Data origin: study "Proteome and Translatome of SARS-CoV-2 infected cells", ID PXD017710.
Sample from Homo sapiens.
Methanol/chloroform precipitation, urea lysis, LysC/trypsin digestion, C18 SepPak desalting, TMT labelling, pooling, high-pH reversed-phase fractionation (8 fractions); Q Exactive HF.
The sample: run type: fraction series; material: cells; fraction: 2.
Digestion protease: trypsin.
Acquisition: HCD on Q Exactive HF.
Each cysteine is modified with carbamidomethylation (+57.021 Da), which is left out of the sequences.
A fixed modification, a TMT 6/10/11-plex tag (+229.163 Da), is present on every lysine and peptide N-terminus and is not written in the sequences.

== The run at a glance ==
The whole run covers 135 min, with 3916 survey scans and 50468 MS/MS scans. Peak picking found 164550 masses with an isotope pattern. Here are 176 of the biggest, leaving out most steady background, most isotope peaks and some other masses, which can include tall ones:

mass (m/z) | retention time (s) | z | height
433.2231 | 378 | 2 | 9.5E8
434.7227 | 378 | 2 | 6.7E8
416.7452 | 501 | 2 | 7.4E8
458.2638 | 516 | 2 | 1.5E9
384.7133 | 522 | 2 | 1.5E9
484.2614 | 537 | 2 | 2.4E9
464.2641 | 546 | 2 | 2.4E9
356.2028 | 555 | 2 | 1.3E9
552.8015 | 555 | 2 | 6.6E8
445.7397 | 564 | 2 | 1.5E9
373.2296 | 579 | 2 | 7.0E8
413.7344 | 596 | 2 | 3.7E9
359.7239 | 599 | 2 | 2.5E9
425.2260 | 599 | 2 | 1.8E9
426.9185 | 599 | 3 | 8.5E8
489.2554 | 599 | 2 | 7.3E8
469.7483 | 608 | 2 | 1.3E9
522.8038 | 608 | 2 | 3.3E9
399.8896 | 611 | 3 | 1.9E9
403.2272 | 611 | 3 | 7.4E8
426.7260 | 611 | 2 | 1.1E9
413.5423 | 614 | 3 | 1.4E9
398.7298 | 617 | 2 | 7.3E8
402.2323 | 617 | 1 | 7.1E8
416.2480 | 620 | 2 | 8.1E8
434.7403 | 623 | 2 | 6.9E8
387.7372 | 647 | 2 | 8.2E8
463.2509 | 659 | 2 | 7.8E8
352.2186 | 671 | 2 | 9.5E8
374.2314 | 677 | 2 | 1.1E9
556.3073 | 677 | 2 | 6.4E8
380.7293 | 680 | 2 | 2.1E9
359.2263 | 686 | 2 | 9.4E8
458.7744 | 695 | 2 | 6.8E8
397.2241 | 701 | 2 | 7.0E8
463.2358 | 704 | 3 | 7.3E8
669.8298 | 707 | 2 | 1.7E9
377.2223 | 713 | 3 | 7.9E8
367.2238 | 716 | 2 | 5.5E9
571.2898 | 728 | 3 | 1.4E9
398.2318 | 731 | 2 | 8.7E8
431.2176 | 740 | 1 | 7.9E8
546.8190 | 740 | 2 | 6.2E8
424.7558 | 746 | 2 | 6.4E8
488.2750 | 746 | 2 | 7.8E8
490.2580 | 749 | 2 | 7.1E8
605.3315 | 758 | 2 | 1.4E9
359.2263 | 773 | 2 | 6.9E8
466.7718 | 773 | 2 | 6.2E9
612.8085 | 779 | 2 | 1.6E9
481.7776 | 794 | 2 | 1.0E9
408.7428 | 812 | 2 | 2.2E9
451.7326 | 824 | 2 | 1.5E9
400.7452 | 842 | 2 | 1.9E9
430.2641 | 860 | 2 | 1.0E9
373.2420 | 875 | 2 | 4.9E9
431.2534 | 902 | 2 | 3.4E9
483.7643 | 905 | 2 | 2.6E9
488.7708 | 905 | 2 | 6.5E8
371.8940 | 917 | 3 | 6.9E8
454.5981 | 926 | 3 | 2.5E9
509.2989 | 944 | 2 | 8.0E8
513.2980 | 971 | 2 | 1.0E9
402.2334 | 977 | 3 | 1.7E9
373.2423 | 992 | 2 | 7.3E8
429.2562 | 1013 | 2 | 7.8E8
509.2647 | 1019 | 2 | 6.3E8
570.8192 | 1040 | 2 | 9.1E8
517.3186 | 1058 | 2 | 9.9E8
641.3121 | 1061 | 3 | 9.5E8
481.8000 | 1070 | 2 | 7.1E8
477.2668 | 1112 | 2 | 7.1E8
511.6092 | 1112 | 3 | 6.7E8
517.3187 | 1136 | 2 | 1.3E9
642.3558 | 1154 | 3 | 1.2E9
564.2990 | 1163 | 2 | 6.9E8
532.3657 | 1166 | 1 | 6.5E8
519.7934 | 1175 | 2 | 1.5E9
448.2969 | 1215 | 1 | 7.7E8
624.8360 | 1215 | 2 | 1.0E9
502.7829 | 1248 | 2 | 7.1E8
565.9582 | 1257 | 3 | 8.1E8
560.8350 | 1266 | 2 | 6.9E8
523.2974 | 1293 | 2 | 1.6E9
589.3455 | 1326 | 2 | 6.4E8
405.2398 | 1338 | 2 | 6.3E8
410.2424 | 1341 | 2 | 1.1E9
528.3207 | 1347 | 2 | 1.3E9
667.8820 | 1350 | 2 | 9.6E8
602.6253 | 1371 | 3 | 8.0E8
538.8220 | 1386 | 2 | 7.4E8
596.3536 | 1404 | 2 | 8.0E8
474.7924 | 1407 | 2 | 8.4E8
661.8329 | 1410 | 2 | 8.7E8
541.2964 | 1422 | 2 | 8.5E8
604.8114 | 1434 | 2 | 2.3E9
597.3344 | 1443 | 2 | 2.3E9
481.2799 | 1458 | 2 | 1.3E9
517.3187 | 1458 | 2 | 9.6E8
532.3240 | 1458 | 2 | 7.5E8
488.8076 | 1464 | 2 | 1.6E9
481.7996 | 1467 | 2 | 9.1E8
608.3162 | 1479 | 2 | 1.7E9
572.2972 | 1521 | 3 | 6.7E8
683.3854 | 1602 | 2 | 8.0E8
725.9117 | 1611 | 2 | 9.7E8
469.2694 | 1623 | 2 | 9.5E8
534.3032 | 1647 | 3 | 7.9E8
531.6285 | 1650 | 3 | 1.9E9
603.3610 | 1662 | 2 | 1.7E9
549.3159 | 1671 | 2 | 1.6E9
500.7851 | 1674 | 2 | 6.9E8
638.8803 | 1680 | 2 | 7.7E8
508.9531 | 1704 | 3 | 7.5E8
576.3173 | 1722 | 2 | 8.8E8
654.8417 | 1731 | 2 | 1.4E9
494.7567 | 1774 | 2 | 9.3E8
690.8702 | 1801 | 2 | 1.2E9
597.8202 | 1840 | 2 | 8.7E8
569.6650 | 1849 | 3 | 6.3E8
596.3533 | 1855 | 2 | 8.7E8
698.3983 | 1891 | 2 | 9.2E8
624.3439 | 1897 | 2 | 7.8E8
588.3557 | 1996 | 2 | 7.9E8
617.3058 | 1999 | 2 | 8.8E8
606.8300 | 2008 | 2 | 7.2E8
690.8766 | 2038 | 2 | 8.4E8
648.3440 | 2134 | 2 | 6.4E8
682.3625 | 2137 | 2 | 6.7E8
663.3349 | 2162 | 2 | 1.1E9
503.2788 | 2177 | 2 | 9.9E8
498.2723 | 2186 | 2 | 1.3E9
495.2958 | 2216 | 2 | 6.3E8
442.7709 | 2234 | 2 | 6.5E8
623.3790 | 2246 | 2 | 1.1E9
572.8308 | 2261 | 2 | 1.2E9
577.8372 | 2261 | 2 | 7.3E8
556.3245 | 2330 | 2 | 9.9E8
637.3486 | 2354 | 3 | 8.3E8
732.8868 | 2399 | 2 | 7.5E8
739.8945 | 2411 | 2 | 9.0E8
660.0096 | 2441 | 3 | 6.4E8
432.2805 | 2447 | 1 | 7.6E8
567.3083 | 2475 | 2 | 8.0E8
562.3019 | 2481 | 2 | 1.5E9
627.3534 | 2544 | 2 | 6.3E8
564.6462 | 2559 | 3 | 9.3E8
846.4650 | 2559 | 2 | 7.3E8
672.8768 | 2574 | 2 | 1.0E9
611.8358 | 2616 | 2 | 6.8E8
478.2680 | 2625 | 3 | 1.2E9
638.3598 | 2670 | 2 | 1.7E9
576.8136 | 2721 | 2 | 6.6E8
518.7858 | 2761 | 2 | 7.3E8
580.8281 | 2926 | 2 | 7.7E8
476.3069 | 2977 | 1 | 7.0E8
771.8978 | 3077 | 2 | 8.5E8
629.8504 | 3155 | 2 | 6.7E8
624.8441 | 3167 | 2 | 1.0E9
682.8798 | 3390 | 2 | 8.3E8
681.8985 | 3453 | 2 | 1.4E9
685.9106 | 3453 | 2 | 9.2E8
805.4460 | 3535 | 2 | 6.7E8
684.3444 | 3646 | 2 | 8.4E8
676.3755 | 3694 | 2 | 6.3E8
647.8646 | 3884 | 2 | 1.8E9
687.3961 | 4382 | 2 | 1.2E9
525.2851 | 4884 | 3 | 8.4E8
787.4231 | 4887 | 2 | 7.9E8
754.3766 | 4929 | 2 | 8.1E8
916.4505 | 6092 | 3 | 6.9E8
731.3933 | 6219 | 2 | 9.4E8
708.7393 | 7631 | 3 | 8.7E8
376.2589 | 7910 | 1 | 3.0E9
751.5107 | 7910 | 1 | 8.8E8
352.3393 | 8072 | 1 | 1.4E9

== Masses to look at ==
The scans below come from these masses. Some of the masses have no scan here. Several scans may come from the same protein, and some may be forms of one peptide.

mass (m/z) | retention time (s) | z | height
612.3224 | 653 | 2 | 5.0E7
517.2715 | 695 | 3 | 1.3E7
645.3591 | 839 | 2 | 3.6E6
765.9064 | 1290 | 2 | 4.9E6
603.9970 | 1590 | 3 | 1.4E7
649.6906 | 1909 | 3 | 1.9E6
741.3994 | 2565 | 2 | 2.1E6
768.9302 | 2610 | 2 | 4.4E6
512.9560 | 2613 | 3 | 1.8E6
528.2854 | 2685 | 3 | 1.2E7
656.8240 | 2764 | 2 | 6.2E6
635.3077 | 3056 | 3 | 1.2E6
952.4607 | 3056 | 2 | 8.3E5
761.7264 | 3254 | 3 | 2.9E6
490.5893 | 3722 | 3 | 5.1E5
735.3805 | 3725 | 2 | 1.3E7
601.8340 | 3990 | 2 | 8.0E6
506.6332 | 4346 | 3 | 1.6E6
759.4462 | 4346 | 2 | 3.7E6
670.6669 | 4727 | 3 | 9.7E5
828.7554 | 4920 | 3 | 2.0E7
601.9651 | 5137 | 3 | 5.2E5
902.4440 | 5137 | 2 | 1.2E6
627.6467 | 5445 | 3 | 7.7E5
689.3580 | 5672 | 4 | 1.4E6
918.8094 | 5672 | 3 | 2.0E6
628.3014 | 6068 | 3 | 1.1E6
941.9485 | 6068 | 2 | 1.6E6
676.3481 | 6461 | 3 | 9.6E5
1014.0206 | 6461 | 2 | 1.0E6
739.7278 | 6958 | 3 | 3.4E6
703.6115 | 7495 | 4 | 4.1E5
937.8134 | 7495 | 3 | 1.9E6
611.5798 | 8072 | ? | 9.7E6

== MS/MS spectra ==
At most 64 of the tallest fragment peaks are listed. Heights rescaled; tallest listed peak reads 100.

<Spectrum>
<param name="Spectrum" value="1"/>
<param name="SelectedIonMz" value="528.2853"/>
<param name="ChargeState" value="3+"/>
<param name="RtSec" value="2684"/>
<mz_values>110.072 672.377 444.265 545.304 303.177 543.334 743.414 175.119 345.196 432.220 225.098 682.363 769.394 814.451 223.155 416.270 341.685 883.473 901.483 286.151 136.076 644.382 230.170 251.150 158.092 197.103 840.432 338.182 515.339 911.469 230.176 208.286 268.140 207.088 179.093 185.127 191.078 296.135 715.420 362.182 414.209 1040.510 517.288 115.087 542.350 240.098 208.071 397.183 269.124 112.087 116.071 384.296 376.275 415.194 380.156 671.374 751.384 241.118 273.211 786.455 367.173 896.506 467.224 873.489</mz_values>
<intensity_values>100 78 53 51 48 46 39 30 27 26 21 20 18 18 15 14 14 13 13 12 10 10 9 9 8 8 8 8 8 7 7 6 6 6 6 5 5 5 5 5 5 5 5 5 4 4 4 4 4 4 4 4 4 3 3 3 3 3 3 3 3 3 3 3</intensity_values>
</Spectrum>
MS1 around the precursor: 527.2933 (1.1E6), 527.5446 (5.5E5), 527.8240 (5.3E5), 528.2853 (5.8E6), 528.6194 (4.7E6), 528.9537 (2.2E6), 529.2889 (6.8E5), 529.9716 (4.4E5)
Call: DVVEAASHIEQR (firm)
Peak assignments: imm(H) = 110.072; imm(R-NH3) = 112.087; y1-NH3 = 158.092; y1 = 175.119; SH-CO internal = 197.103; SH-H2O internal = 207.088; HI-CO internal = 223.155; SH internal = 225.098; tag ion = 230.170; HI internal = 251.150; y2-NH3 = 286.151; ASH internal = 296.135; y2 = 303.177; SHI internal = 338.182; y5^2+ = 341.685; b1 = 345.196; AASH internal = 367.173; y3-H2O = 414.209; y3-NH3 = 415.194; a2 = 416.270; y3 = 432.220; b2 = 444.265; SHIE internal = 467.224; a3 = 515.339; b3 = 543.334; y4 = 545.304; a4 = 644.382; b4 = 672.377; y5 = 682.363; a5 = 715.420; b5 = 743.414; y6-H2O = 751.384; y6 = 769.394; a6 = 786.455; b6 = 814.451; y7 = 840.432; a7 = 873.489; b7-H2O = 883.473; b7 = 901.483; y8 = 911.469; y9 = 1040.510

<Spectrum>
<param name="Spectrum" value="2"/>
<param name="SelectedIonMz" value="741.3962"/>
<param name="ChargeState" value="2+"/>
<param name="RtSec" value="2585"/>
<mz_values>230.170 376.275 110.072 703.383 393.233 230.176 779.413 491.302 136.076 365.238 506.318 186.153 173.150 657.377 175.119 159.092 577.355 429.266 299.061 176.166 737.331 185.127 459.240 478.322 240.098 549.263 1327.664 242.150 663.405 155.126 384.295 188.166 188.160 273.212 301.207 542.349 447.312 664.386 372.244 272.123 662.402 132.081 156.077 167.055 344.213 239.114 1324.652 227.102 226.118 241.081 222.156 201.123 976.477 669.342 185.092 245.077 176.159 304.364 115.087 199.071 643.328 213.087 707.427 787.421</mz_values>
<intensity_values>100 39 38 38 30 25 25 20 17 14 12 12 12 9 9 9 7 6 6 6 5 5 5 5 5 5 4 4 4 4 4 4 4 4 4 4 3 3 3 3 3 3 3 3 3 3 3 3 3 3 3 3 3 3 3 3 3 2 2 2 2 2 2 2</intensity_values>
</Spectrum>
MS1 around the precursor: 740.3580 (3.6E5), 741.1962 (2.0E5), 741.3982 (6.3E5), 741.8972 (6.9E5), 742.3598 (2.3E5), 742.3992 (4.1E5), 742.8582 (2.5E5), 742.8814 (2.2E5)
Call: YIASDPDDK (firm)
Peak assignments: imm(Y) = 136.076; tag ion = 230.170; a1 = 365.238; y1 = 376.275; b1 = 393.233; a2 = 478.322; y2 = 491.302; b2 = 506.318; b3 = 577.355; b4 = 664.386; y4 = 703.383; b5 = 779.413; y7 = 976.477

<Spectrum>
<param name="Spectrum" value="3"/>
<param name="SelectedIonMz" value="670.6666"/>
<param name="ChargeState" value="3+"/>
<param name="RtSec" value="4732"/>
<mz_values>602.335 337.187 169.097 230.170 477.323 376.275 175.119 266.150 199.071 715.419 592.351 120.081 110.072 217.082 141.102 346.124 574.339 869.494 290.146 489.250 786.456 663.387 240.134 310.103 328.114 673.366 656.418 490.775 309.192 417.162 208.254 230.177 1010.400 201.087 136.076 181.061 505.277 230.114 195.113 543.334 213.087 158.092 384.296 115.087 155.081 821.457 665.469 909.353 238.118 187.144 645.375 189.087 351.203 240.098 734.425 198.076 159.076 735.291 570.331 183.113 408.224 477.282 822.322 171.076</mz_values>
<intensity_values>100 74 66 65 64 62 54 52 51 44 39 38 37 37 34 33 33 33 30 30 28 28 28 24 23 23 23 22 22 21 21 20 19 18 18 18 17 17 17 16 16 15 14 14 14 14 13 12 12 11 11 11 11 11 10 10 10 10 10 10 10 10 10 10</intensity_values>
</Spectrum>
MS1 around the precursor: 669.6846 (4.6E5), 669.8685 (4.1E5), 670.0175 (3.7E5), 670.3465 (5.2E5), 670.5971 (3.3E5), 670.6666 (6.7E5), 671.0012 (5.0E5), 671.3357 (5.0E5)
Call: DSGIIATITSSSENDDR (firm)
Peak assignments: y1-NH3 = 158.092; y1 = 175.119; tag ion = 230.170; y2 = 290.146; b3 = 489.250; a4 = 574.339; b4 = 602.335; b5 = 715.419; y6 = 735.291; b6 = 786.456; y7 = 822.322; b7-H2O = 869.494; y8 = 909.353; y9 = 1010.400

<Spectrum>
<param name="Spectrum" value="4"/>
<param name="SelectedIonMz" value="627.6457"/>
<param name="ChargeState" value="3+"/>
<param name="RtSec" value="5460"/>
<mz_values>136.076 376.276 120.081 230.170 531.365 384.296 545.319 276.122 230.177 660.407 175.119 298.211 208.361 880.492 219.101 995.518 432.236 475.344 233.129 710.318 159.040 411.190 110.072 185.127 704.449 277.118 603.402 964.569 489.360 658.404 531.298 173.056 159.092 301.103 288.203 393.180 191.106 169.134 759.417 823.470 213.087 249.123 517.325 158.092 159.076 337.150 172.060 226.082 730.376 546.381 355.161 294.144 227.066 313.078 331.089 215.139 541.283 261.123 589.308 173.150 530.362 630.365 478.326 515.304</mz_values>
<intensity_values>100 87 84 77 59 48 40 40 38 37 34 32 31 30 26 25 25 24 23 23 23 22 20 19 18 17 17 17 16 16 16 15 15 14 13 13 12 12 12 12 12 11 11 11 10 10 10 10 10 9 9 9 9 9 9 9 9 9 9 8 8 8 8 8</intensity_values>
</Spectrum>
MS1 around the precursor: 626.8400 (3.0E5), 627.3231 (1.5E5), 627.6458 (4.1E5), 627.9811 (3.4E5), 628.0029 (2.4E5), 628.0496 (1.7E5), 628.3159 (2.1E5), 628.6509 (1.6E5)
Call: unassigned

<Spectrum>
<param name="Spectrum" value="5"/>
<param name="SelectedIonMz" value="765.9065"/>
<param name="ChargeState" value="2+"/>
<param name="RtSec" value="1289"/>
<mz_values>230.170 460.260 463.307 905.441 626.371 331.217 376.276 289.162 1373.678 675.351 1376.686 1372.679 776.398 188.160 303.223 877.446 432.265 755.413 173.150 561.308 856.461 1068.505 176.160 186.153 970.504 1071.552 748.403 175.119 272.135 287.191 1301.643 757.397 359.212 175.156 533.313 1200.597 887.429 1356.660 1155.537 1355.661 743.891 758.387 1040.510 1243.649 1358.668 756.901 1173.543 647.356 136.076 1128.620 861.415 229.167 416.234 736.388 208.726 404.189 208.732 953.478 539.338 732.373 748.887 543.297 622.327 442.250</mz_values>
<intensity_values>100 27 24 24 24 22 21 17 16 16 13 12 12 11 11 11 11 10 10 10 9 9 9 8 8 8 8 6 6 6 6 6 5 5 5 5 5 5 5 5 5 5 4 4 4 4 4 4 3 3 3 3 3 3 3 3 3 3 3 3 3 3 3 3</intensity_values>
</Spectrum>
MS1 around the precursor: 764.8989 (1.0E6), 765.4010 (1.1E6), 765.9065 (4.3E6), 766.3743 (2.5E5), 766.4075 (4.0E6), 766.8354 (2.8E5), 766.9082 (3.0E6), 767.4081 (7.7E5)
Call: TETNTEYSK (firm)
Peak assignments: imm(Y) = 136.076; tag ion = 230.170; a1 = 303.223; b1 = 331.217; y1 = 376.276; a2 = 432.265; b2-H2O = 442.250; b2 = 460.260; y2 = 463.307; a3 = 533.313; b3-H2O = 543.297; b3 = 561.308; y3 = 626.371; a4 = 647.356; b4 = 675.351; a5 = 748.403; y4 = 755.413; p-H2O^2+ = 756.901; p-NH3^2+ = 757.397; b5-H2O = 758.387; b5 = 776.398; y5 = 856.461; a6 = 877.446; b6-H2O = 887.429; b6 = 905.441; y6-NH3 = 953.478; y6 = 970.504; a7 = 1040.510; b7 = 1068.505; y7 = 1071.552; b8 = 1155.537; y8 = 1200.597

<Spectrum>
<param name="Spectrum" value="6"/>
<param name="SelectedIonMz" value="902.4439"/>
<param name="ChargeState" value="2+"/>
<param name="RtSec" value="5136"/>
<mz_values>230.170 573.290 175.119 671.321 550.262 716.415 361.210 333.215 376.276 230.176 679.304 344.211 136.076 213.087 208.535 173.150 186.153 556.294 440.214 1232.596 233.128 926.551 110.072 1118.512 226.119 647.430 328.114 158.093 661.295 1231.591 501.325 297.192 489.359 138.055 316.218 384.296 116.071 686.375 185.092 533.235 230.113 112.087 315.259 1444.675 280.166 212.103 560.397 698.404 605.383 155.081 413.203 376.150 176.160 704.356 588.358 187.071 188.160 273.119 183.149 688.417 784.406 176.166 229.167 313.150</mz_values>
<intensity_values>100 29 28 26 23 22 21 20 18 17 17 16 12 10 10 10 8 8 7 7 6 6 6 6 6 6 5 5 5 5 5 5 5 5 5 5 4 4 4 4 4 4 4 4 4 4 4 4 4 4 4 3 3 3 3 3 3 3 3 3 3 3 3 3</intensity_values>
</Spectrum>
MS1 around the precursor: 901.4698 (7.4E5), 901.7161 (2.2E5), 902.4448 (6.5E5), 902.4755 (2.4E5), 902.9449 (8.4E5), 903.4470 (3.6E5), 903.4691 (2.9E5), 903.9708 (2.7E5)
Call: MPDLPGAVDEPYDR (good)
Peak assignments: imm(R-NH3) = 112.087; imm(Y) = 136.076; y1-NH3 = 158.093; y1 = 175.119; PGA internal = 226.119; tag ion = 230.170; y2-NH3 = 273.119; a1 = 333.215; b1 = 361.210; PYD internal = 376.150; PGAVD internal = 440.214; y4-NH3 = 533.235; y4 = 550.262; b3 = 573.290; y5-H2O = 661.295; y5 = 679.304; b4 = 686.375; y10 = 1118.512; y11 = 1231.591; y11 13C = 1232.596

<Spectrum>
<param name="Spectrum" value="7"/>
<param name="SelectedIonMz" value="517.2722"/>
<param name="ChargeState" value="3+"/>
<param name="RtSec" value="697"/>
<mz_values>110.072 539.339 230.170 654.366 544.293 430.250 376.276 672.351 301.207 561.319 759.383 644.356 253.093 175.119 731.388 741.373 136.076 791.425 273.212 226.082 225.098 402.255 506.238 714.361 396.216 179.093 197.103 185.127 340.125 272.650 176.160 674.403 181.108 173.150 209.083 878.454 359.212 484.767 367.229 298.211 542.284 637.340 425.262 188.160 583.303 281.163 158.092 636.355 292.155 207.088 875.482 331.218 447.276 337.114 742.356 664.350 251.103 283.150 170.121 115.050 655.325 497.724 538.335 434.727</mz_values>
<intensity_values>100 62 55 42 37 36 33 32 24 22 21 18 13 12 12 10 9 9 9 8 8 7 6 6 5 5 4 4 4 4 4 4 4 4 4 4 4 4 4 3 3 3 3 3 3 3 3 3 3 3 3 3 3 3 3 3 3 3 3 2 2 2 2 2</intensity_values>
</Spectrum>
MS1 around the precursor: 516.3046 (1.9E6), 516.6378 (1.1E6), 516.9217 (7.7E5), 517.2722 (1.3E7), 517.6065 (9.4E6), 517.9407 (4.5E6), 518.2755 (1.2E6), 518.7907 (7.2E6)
Call: AENQSHDYK (firm)
Peak assignments: imm(H) = 110.072; imm(Y) = 136.076; SH-CO internal = 197.103; SH-H2O internal = 207.088; SH internal = 225.098; tag ion = 230.170; HD internal = 253.093; a1 = 273.212; b1 = 301.207; SHD internal = 340.125; y1 = 376.276; y4^2+ = 396.216; a2 = 402.255; b2 = 430.250; b7-NH3^2+ = 497.724; b7^2+ = 506.238; y2 = 539.339; b3 = 544.293; y3-H2O = 636.355; y3-NH3 = 637.340; a4 = 644.356; y3 = 654.366; b4-NH3 = 655.325; b4 = 672.351; a5 = 731.388; b5-H2O = 741.373; b5-NH3 = 742.356; b5 = 759.383; y4 = 791.425; y5 = 878.454

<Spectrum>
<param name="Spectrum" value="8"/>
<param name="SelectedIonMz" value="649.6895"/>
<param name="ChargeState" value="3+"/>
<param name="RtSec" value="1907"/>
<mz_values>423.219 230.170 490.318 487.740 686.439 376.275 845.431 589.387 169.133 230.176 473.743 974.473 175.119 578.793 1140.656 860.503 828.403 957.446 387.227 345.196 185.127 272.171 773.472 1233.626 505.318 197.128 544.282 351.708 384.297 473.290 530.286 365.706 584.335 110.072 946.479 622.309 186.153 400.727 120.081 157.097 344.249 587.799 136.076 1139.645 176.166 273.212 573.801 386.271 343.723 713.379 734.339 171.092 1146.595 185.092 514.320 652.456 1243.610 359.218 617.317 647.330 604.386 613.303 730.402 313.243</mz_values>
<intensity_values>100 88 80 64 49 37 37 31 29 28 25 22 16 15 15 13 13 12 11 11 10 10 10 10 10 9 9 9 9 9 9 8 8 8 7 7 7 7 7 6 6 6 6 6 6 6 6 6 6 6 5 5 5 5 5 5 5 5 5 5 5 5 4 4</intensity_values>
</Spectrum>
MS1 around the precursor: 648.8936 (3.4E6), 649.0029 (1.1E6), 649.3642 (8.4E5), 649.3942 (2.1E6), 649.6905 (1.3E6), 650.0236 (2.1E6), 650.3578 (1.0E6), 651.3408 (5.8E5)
Call: RSQEDEISSPVNK (firm)
Peak assignments: SP-CO internal = 157.097; PV-CO internal = 169.133; SP internal = 185.092; PV internal = 197.128; tag ion = 230.170; y4^2+ = 343.723; b4^2+ = 365.706; y1 = 376.275; b1 = 386.271; b5^2+ = 423.219; y2-NH3 = 473.290; b6^2+ = 487.740; y2 = 490.318; b7^2+ = 544.282; b8-H2O^2+ = 578.793; b3-NH3 = 584.335; b8^2+ = 587.799; y3 = 589.387; b9-H2O^2+ = 622.309; y4 = 686.439; b4-NH3 = 713.379; b4 = 730.402; y5 = 773.472; b5-NH3 = 828.403; b5 = 845.431; y6 = 860.503; a6 = 946.479; b6-NH3 = 957.446; b6 = 974.473; b9-H2O = 1243.610

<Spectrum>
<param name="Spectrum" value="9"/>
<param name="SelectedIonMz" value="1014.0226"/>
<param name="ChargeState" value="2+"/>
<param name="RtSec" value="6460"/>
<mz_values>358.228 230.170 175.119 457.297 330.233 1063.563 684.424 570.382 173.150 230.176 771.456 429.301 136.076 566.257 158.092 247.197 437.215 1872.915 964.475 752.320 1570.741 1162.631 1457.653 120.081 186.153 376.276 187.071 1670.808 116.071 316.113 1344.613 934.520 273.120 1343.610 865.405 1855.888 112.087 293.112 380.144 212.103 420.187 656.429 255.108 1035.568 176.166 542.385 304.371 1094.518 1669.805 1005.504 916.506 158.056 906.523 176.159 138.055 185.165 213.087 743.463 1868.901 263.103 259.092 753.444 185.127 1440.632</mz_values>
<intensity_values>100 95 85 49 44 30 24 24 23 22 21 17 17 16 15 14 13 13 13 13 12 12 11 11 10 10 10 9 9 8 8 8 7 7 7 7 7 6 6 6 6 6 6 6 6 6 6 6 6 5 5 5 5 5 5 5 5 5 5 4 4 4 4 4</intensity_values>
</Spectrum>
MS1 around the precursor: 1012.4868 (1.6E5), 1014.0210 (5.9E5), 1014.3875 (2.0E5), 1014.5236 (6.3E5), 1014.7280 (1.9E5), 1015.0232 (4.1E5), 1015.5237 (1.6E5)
Call: QVLNSYEVLGEEFDR (firm)
Peak assignments: imm(R-NH3) = 112.087; imm(F) = 120.081; imm(Y) = 136.076; y1-NH3 = 158.092; y1 = 175.119; GE internal = 187.071; tag ion = 230.170; EE internal = 259.092; FD internal = 263.103; y2-NH3 = 273.120; YE internal = 293.112; GEE internal = 316.113; a1 = 330.233; b1 = 358.228; SYE internal = 380.144; y3-NH3 = 420.187; a2 = 429.301; y3 = 437.215; b2 = 457.297; a3 = 542.385; y4 = 566.257; b3 = 570.382; a4 = 656.429; b4 = 684.424; a5 = 743.463; y6 = 752.320; b5-H2O = 753.444; b5 = 771.456; y7 = 865.405; a6 = 906.523; b6-H2O = 916.506; b6 = 934.520; y8 = 964.475; p-NH3^2+ = 1005.504; a7 = 1035.568; b7 = 1063.563; b8 = 1162.631; y11 = 1343.610; y11 13C = 1344.613; y12-NH3 = 1440.632; y12 = 1457.653; y13 = 1570.741; y14 = 1669.805; y14 13C = 1670.808

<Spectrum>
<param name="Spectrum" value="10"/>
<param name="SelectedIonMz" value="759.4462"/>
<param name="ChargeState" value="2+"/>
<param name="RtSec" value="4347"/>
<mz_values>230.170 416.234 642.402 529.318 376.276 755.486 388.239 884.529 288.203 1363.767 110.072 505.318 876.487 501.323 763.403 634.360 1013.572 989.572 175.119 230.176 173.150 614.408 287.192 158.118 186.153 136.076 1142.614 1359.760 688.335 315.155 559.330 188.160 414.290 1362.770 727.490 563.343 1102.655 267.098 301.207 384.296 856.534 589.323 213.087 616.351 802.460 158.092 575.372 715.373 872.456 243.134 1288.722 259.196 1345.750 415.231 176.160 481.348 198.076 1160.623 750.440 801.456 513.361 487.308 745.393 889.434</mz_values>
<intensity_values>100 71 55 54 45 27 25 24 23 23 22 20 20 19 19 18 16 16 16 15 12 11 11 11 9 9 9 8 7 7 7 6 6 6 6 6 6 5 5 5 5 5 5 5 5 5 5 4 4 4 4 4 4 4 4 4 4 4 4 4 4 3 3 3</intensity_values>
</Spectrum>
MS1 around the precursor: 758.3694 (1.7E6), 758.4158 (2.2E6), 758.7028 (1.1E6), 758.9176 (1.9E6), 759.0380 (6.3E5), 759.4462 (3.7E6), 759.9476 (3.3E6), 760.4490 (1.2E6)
Call: GEILLEEEK (firm)
Peak assignments: tag ion = 230.170; EI internal = 243.134; a1 = 259.196; b1 = 287.192; y1 = 376.276; a2 = 388.239; b2 = 416.234; y2-H2O = 487.308; a3 = 501.323; y2 = 505.318; b3 = 529.318; a4 = 614.408; y8^2+ = 616.351; y3 = 634.360; b4 = 642.402; a5 = 727.490; y4-H2O = 745.393; p-H2O^2+ = 750.440; b5 = 755.486; y4 = 763.403; a6 = 856.534; y5 = 876.487; b6 = 884.529; y6 = 989.572; b7 = 1013.572; y7 = 1102.655; b8 = 1142.614

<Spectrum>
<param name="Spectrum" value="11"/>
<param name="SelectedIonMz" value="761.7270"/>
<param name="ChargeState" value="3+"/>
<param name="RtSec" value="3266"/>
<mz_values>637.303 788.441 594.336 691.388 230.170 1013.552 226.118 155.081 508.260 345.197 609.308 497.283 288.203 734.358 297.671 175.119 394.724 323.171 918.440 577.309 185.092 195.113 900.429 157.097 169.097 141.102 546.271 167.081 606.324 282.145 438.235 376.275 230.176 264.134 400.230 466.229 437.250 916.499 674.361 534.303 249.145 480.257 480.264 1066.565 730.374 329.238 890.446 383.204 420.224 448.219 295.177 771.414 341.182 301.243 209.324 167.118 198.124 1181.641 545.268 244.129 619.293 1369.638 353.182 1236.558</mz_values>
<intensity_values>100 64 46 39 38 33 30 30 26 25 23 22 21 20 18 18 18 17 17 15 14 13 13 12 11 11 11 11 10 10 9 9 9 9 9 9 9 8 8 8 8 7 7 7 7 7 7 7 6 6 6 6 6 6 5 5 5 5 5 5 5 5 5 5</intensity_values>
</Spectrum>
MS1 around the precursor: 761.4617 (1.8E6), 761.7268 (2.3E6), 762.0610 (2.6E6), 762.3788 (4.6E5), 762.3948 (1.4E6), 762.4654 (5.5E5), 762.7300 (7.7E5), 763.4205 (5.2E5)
Call: DYEPPSPSPAPGAPPPPPQR (firm)
Peak assignments: PA-CO internal = 141.102; PG internal = 155.081; PS-CO internal = 157.097; PS-H2O internal = 167.081; PP-CO internal = 167.118; PA internal = 169.097; y1 = 175.119; PS internal = 185.092; PP internal = 195.113; PQ-CO internal = 198.124; PQ internal = 226.118; tag ion = 230.170; y4^2+ = 249.145; PPS-H2O internal = 264.134; PPS internal = 282.145; y5^2+ = 297.671; PPQ internal = 323.171; b1 = 345.197; PSPA internal = 353.182; y3-NH3 = 383.204; y7^2+ = 394.724; y3 = 400.230; PPPQ internal = 420.224; PPSPS internal = 466.229; y4-NH3 = 480.257; a2 = 480.264; y4 = 497.283; b2 = 508.260; y5-NH3 = 577.309; y5 = 594.336; a3 = 609.308; b3-H2O = 619.293; b3 = 637.303; y6-NH3 = 674.361; y6 = 691.388; b4 = 734.358; y7-NH3 = 771.414; y7 = 788.441; a6 = 890.446; b6-H2O = 900.429; y9 = 916.499; b6 = 918.440; y10 = 1013.552; y12 = 1181.641

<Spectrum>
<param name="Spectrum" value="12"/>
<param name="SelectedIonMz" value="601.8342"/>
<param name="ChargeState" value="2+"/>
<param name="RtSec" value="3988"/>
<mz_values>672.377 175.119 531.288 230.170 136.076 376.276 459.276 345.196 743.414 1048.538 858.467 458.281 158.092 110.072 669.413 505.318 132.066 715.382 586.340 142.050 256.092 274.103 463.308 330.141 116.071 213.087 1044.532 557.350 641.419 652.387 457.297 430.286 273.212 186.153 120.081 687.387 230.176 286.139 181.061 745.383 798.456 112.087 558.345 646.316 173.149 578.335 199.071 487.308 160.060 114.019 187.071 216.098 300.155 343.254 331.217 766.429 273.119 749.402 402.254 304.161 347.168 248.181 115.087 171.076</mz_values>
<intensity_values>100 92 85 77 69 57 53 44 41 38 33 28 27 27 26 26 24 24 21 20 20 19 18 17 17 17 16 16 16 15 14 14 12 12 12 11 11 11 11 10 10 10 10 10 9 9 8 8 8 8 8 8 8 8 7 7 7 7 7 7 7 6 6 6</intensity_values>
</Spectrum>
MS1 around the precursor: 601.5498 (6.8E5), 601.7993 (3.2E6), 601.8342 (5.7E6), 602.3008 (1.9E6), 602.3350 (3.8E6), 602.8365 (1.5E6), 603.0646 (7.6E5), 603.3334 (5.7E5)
Call: DIVDALGDR (firm)
Peak assignments: imm(R-NH3) = 112.087; y1-NH3 = 158.092; y1 = 175.119; tag ion = 230.170; y2-NH3 = 273.119; VDA internal = 286.139; DAL internal = 300.155; y3-NH3 = 330.141; b1 = 345.196; y3 = 347.168; a2 = 430.286; b2 = 458.281; y5 = 531.288; b3 = 557.350; y6 = 646.316; b4 = 672.377; b5 = 743.414; y7 = 745.383; y8 = 858.467

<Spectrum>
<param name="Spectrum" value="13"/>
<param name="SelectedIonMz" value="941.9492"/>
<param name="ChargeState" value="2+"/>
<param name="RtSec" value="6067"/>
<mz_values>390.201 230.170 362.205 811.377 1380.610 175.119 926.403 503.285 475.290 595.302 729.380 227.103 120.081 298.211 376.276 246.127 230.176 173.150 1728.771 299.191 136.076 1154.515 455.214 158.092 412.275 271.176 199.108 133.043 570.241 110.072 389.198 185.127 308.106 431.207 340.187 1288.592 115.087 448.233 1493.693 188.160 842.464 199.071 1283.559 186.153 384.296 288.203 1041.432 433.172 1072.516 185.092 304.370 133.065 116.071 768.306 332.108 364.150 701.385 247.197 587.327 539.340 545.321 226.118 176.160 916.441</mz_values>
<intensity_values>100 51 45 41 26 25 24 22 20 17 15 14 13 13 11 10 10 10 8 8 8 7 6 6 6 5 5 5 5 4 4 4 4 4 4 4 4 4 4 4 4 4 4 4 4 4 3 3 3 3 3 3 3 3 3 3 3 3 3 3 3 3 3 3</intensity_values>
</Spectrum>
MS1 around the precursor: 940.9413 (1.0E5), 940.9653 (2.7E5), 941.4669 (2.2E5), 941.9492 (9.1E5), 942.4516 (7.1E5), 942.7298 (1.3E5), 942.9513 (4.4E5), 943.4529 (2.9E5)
Call: CIPEIDDSEFCIR (firm)
Peak assignments: imm(F) = 120.081; imm(C(cam)) = 133.043; y1-NH3 = 158.092; y1 = 175.119; PE-CO internal = 199.108; PE internal = 227.103; tag ion = 230.170; y2-NH3 = 271.176; y2 = 288.203; FC internal = 308.106; DSE internal = 332.108; IPE internal = 340.187; a1 = 362.205; SEF internal = 364.150; b1 = 390.201; y3-NH3 = 431.207; y3 = 448.233; PEID internal = 455.214; a2 = 475.290; b2 = 503.285; PEIDD internal = 570.241; y4 = 595.302; a4 = 701.385; b4 = 729.380; y6 = 811.377; b5 = 842.464; y7 = 926.403; y8 = 1041.432; b7 = 1072.516; y9 = 1154.515; y10 = 1283.559; b9 = 1288.592; y11 = 1380.610; y12 = 1493.693

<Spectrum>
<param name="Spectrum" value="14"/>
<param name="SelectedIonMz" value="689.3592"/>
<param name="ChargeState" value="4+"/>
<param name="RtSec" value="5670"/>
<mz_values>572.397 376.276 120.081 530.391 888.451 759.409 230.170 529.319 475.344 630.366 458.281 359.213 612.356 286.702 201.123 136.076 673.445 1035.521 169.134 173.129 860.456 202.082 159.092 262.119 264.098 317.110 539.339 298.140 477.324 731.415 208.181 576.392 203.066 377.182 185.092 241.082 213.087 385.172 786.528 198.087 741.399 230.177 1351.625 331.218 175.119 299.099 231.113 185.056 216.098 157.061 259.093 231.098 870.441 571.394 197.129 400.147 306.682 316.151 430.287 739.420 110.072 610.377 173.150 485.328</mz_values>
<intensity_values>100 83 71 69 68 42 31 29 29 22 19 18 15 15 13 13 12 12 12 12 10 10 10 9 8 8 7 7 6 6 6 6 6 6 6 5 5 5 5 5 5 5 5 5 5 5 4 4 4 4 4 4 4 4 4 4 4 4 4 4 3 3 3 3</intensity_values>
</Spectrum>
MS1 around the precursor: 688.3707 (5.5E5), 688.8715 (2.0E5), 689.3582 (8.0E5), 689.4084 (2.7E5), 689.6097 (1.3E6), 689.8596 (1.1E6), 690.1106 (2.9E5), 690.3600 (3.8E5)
Call: EVATEEFNSDISLSDNTTPVK (firm)
Peak assignments: imm(F) = 120.081; PV-CO internal = 169.134; IS-CO internal = 173.129; SD-H2O internal = 185.056; PV internal = 197.129; NT-H2O internal = 198.087; IS internal = 201.123; NS internal = 202.082; SD internal = 203.066; TE-H2O internal = 213.087; NT internal = 216.098; tag ion = 230.170; TE internal = 231.098; EE-H2O internal = 241.082; EE internal = 259.093; FN internal = 262.119; y3^2+ = 286.702; SDI-H2O internal = 298.140; NSD-H2O internal = 299.099; SDI internal = 316.151; NSD internal = 317.110; a1 = 331.218; b1 = 359.213; y1 = 376.276; a2 = 430.287; b2 = 458.281; y2 = 475.344; b3 = 529.319; y3 = 572.397; b4-H2O = 612.356; b4 = 630.366; y4 = 673.445; a5 = 731.415; b5-H2O = 741.399; b5 = 759.409; y14^2+ = 860.456; b6-H2O = 870.441; b6 = 888.451; b7 = 1035.521; b10 = 1351.625

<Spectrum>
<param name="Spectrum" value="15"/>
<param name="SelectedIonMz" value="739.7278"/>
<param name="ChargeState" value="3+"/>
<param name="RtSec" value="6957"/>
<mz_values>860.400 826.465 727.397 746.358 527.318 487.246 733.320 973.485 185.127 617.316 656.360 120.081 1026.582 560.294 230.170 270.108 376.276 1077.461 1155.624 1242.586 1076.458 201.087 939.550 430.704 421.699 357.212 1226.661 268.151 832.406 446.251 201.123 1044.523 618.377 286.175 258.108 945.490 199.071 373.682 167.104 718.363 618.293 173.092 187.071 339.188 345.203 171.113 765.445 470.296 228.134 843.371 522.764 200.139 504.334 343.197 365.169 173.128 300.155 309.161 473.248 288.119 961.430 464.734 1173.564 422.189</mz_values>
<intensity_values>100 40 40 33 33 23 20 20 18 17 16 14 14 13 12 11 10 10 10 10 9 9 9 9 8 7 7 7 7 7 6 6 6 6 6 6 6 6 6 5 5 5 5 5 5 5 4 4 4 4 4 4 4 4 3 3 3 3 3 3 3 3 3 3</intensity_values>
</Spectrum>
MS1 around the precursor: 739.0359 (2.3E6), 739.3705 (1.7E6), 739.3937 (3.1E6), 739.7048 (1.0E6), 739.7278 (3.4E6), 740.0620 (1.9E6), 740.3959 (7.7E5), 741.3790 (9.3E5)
Call: unknown
Seems to contain ions of: DASDDLDDLNFFNQK, 3+, precursor 739.04. Ions: y1 = 376.276; y2 = 504.334; b4 = 618.293; y3 = 618.377; b5 = 733.320; y4 = 765.445; b7 = 961.430; b8 = 1076.458

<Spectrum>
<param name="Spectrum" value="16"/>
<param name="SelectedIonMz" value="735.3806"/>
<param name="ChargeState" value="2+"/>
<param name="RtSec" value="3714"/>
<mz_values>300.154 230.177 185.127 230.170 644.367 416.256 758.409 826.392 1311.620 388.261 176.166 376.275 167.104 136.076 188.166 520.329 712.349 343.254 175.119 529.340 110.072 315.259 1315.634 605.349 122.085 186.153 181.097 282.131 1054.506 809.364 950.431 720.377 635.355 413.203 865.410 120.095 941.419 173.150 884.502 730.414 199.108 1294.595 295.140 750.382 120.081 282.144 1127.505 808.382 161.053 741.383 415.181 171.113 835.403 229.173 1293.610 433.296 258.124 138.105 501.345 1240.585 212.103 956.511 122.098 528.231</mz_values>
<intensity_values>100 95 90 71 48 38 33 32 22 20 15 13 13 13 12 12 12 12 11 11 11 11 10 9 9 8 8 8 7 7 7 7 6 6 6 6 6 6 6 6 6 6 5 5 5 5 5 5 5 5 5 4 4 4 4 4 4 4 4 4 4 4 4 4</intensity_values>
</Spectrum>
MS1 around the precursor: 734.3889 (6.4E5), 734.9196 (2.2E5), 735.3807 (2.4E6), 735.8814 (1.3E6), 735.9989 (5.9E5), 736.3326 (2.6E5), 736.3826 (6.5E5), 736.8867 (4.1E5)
Call: LFDDDDSGK (good)
Peak assignments: imm(F) = 120.081; tag ion = 230.170; a1 = 315.259; b1 = 343.254; y1 = 376.275; y2 = 433.296; y3 = 520.329; b3 = 605.349; y4 = 635.355; b4 = 720.377; y5 = 750.382; b5 = 835.403; y6 = 865.410; b6 = 950.431; y8 = 1127.505

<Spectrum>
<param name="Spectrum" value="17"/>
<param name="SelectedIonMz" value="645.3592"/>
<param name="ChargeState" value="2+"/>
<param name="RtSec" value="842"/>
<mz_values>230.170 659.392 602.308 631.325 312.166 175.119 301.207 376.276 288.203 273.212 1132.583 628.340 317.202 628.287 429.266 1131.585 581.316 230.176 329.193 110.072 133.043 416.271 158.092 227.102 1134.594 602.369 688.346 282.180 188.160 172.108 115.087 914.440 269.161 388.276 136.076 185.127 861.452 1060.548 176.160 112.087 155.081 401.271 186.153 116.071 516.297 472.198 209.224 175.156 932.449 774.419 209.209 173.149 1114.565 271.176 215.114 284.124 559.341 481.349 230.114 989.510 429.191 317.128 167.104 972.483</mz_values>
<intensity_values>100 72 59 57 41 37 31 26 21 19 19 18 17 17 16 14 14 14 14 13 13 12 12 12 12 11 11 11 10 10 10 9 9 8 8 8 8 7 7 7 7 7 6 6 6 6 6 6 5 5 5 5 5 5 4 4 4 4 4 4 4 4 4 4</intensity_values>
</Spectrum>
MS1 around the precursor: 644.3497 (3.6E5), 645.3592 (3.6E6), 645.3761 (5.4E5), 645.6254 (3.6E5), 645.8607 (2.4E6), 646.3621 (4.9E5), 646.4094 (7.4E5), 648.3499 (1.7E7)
Call: AQSN[Deamidated]GPEK (firm)
Peak assignments: tag ion = 230.170; a1 = 273.212; GPE internal = 284.124; b1 = 301.207; y1 = 376.276; a2 = 401.271; b2 = 429.266; b3 = 516.297; y3 = 602.369; b4 = 631.325; y4 = 659.392; b5 = 688.346; y5 = 774.419; y6 = 861.452; b7 = 914.440; y7-NH3 = 972.483; y7 = 989.510

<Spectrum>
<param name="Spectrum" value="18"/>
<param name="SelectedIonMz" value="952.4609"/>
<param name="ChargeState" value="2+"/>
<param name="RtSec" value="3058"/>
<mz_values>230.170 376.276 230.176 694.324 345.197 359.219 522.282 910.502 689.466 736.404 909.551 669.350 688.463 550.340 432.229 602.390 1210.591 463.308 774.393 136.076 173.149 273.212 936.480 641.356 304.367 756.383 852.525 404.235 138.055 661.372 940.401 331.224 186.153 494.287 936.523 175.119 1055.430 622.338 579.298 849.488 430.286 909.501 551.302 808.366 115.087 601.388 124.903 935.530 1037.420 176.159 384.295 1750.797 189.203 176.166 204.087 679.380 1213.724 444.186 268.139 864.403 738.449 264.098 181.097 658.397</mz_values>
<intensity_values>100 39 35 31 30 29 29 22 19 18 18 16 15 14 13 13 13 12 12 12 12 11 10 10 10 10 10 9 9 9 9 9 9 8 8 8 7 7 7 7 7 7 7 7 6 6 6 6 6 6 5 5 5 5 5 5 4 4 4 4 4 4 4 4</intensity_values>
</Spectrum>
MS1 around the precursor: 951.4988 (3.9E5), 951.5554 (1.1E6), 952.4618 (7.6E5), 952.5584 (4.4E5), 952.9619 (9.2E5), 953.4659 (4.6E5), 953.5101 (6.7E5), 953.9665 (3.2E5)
Call: DSFDNCSLGESSK (firm)
Peak assignments: tag ion = 230.170; b1 = 345.197; y1 = 376.276; a2 = 404.235; b2 = 432.229; y2 = 463.308; y3 = 550.340; a3 = 551.302; b3 = 579.298; y4-H2O = 661.372; y4 = 679.380; b4 = 694.324; y5 = 736.404; b5 = 808.366; y6 = 849.488; y7 = 936.523; b7-H2O = 1037.420; b7 = 1055.430; y9 = 1210.591

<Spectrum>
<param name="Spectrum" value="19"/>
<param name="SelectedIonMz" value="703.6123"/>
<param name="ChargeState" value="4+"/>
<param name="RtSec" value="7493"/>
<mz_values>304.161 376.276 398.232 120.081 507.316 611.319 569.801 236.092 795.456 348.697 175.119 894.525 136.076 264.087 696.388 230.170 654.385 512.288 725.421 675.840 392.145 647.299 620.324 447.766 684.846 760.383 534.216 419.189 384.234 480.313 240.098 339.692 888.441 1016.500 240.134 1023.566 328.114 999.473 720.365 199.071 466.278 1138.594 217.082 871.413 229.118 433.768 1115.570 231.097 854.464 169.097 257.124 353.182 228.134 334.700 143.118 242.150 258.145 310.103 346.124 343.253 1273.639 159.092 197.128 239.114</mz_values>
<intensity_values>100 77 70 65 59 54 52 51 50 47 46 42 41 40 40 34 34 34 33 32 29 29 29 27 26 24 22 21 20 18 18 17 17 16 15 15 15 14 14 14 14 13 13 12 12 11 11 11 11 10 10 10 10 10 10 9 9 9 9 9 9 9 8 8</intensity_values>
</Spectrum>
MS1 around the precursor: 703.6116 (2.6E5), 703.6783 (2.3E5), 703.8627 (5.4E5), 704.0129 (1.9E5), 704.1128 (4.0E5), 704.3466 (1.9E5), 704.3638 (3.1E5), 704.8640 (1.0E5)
Call: IHSEVVEDTEAVSAVQQLLDDER (firm)
Peak assignments: y1 = 175.119; SE-H2O internal = 199.071; SE internal = 217.082; VQ internal = 228.134; EV internal = 229.118; tag ion = 230.170; TE internal = 231.097; AVS-H2O internal = 240.134; QL internal = 242.150; QQ internal = 257.124; AVS internal = 258.145; y2 = 304.161; EDT-H2O internal = 328.114; b4-H2O^2+ = 339.692; b1 = 343.253; EDT internal = 346.124; b4^2+ = 348.697; b5^2+ = 398.232; y3 = 419.189; b6^2+ = 447.766; b2 = 480.313; b7^2+ = 512.288; y4 = 534.216; b8^2+ = 569.801; b9-H2O^2+ = 611.319; b9^2+ = 620.324; y5 = 647.299; b10-H2O^2+ = 675.840; b10^2+ = 684.846; b4 = 696.388; b11^2+ = 720.365; y6 = 760.383; b5 = 795.456; y7-NH3 = 871.413; y7 = 888.441; b6 = 894.525; y8-NH3 = 999.473; y8 = 1016.500; b7 = 1023.566; y9 = 1115.570; b8 = 1138.594; y11 = 1273.639

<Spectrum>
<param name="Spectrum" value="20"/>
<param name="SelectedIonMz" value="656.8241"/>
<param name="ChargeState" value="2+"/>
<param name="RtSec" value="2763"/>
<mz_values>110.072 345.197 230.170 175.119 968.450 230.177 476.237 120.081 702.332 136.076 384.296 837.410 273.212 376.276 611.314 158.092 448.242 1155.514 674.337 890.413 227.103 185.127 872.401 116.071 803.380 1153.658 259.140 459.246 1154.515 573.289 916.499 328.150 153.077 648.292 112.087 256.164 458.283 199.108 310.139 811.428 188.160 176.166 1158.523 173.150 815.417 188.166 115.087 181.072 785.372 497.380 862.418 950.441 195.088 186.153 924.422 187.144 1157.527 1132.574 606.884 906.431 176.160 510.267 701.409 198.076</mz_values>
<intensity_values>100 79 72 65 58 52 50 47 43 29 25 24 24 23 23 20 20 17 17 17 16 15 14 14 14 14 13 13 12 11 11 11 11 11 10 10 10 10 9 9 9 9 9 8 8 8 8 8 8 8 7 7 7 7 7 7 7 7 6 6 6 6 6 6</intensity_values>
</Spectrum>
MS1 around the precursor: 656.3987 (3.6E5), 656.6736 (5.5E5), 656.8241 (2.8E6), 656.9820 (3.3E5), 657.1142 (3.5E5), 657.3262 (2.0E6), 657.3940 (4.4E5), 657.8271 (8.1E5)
Call: DMPETSFTR (firm)
Peak assignments: imm(R-NH3) = 112.087; imm(F) = 120.081; y1-NH3 = 158.092; y1 = 175.119; PE-CO internal = 199.108; PE internal = 227.103; tag ion = 230.170; y2-NH3 = 259.140; PET-H2O internal = 310.139; PET internal = 328.150; b1 = 345.197; a2 = 448.242; b2 = 476.237; y4 = 510.267; b3 = 573.289; y5 = 611.314; a4 = 674.337; b4 = 702.332; b5-H2O = 785.372; b5 = 803.380; y7 = 837.410; a6 = 862.418; b6-H2O = 872.401; b6 = 890.413; y8-H2O = 950.441; y8 = 968.450

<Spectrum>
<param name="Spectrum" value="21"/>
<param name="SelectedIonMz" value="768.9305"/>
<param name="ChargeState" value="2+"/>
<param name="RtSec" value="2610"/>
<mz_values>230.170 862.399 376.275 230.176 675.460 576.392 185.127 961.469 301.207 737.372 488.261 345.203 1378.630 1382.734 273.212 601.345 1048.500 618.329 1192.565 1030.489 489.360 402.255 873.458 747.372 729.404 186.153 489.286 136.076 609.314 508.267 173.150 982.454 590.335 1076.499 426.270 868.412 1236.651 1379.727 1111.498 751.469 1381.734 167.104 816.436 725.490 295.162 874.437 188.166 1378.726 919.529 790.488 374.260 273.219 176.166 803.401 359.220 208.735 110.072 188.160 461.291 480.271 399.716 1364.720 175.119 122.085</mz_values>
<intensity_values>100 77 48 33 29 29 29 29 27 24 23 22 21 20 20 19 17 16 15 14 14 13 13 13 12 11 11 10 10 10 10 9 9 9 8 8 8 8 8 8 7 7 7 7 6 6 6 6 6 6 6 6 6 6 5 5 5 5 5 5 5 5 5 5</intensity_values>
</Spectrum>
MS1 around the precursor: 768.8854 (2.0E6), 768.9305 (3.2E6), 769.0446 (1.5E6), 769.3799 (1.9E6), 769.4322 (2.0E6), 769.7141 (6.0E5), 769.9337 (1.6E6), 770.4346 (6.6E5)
Call: ATSEEDVSIK (firm)
Peak assignments: tag ion = 230.170; a1 = 273.212; b1 = 301.207; a2 = 374.260; y1 = 376.275; b2 = 402.255; a3 = 461.291; b3 = 489.286; y2 = 489.360; y3 = 576.392; a4 = 590.335; b4 = 618.329; y4 = 675.460; b5 = 747.372; y5 = 790.488; b6 = 862.399; y6 = 919.529; b7 = 961.469; b8-H2O = 1030.489; b8 = 1048.500; y9 = 1236.651

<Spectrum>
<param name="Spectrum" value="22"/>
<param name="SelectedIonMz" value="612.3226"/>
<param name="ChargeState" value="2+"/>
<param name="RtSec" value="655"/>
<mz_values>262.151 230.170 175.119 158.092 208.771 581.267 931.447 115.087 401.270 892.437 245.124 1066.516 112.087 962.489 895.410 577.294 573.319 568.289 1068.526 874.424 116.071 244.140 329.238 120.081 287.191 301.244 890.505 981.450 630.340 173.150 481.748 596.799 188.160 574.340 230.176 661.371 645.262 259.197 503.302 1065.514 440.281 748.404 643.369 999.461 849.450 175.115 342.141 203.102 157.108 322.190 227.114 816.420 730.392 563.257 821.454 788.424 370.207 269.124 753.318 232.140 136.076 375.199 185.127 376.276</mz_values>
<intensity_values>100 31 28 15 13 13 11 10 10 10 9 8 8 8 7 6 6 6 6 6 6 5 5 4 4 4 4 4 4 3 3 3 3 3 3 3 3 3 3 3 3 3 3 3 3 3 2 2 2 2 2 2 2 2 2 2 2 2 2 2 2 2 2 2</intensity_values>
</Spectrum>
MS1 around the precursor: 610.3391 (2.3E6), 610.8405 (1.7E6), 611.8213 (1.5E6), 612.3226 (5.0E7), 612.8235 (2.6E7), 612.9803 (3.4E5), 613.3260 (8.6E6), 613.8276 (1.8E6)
Call: VSSASSTAER (fair)
Peak assignments: imm(R-NH3) = 112.087; y1-H2O = 157.108; y1-NH3 = 158.092; y1 = 175.119; tag ion = 230.170; a1 = 301.244; b1 = 329.238; y3 = 375.199; b3 = 503.302; b4 = 574.340; b5 = 661.371; b6-H2O = 730.392; b6 = 748.404; a7 = 821.454; b7 = 849.450; y9 = 895.410

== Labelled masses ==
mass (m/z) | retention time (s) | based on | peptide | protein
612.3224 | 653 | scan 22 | VSSASSTAER (uncertain) | AFDN, if the peptide is right
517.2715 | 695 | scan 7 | AENQSHDYK | RIF1
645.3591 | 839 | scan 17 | AQSN[Deamidated]GPEK | AFDN
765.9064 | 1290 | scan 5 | TETNTEYSK | RIF1
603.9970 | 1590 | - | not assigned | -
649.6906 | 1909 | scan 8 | RSQEDEISSPVNK | RIF1
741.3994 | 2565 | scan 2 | YIASDPDDK | ITGA11
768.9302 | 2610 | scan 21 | ATSEEDVSIK | RIF1
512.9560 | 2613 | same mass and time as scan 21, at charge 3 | ATSEEDVSIK | RIF1
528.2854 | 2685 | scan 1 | DVVEAASHIEQR | ITGA11
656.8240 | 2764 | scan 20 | DMPETSFTR | AFDN
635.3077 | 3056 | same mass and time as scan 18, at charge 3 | DSFDNCSLGESSK | RIF1
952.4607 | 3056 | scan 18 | DSFDNCSLGESSK | RIF1
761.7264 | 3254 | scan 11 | DYEPPSPSPAPGAPPPPPQR | AFDN
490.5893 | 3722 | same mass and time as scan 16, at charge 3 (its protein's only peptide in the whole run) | LFDDDDSGK | CETN3 (rests on one peptide)
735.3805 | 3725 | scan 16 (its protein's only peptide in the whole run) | LFDDDDSGK | CETN3 (rests on one peptide)
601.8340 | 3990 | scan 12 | DIVDALGDR | ITGA11 (or a close relative)
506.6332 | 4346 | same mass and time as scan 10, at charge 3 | GEILLEEEK | RIF1
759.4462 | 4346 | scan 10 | GEILLEEEK | RIF1
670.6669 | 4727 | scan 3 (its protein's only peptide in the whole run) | DSGIIATITSSSENDDR | TANC1 (rests on one peptide)
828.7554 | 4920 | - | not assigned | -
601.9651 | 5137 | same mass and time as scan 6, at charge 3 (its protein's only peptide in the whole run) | MPDLPGAVDEPYDR | KYAT1 (rests on one peptide)
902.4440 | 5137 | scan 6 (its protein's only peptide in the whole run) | MPDLPGAVDEPYDR | KYAT1 (rests on one peptide)
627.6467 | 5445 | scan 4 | not assigned | -
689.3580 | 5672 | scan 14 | EVATEEFNSDISLSDNTTPVK | RIF1
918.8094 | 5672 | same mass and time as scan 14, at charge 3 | EVATEEFNSDISLSDNTTPVK | RIF1
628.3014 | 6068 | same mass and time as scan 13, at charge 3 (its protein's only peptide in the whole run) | CIPEIDDSEFCIR | PSMG2 (rests on one peptide)
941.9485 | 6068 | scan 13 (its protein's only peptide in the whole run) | CIPEIDDSEFCIR | PSMG2 (rests on one peptide)
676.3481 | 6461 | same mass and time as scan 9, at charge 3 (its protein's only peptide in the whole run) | QVLNSYEVLGEEFDR | HAUS4 (rests on one peptide)
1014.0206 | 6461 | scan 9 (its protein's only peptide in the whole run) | QVLNSYEVLGEEFDR | HAUS4 (rests on one peptide)
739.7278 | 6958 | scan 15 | not assigned | -
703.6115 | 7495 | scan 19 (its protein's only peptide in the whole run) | IHSEVVEDTEAVSAVQQLLDDER | SDSL (rests on one peptide)
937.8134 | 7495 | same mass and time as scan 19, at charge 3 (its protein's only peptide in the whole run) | IHSEVVEDTEAVSAVQQLLDDER | SDSL (rests on one peptide)
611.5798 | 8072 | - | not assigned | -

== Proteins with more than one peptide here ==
- Scans 1, 2 and 12: 3 peptides of Integrin alpha-11 (ITGA11, Q9UKX5). These scans cover residues 224-235, 319-327 and 340-348 of its 1188 residues. 1 of the peptides could also come from a close relative.
- Scans 5, 7, 8, 10, 14, 18 and 21: 7 peptides of Telomere-associated protein RIF1 (RIF1, Q5UIP0). These scans cover residues 1037-1045, 1597-1615, 1687-1699, 1963-1983, 2085-2093 and 2188-2200 of its 2472 residues.
- Scans 11, 17 and 20: 3 peptides of Afadin (AFDN, P55196). These scans cover residues 140-147, 205-213 and 1691-1710 of its 1824 residues. Scan 22 may belong here too.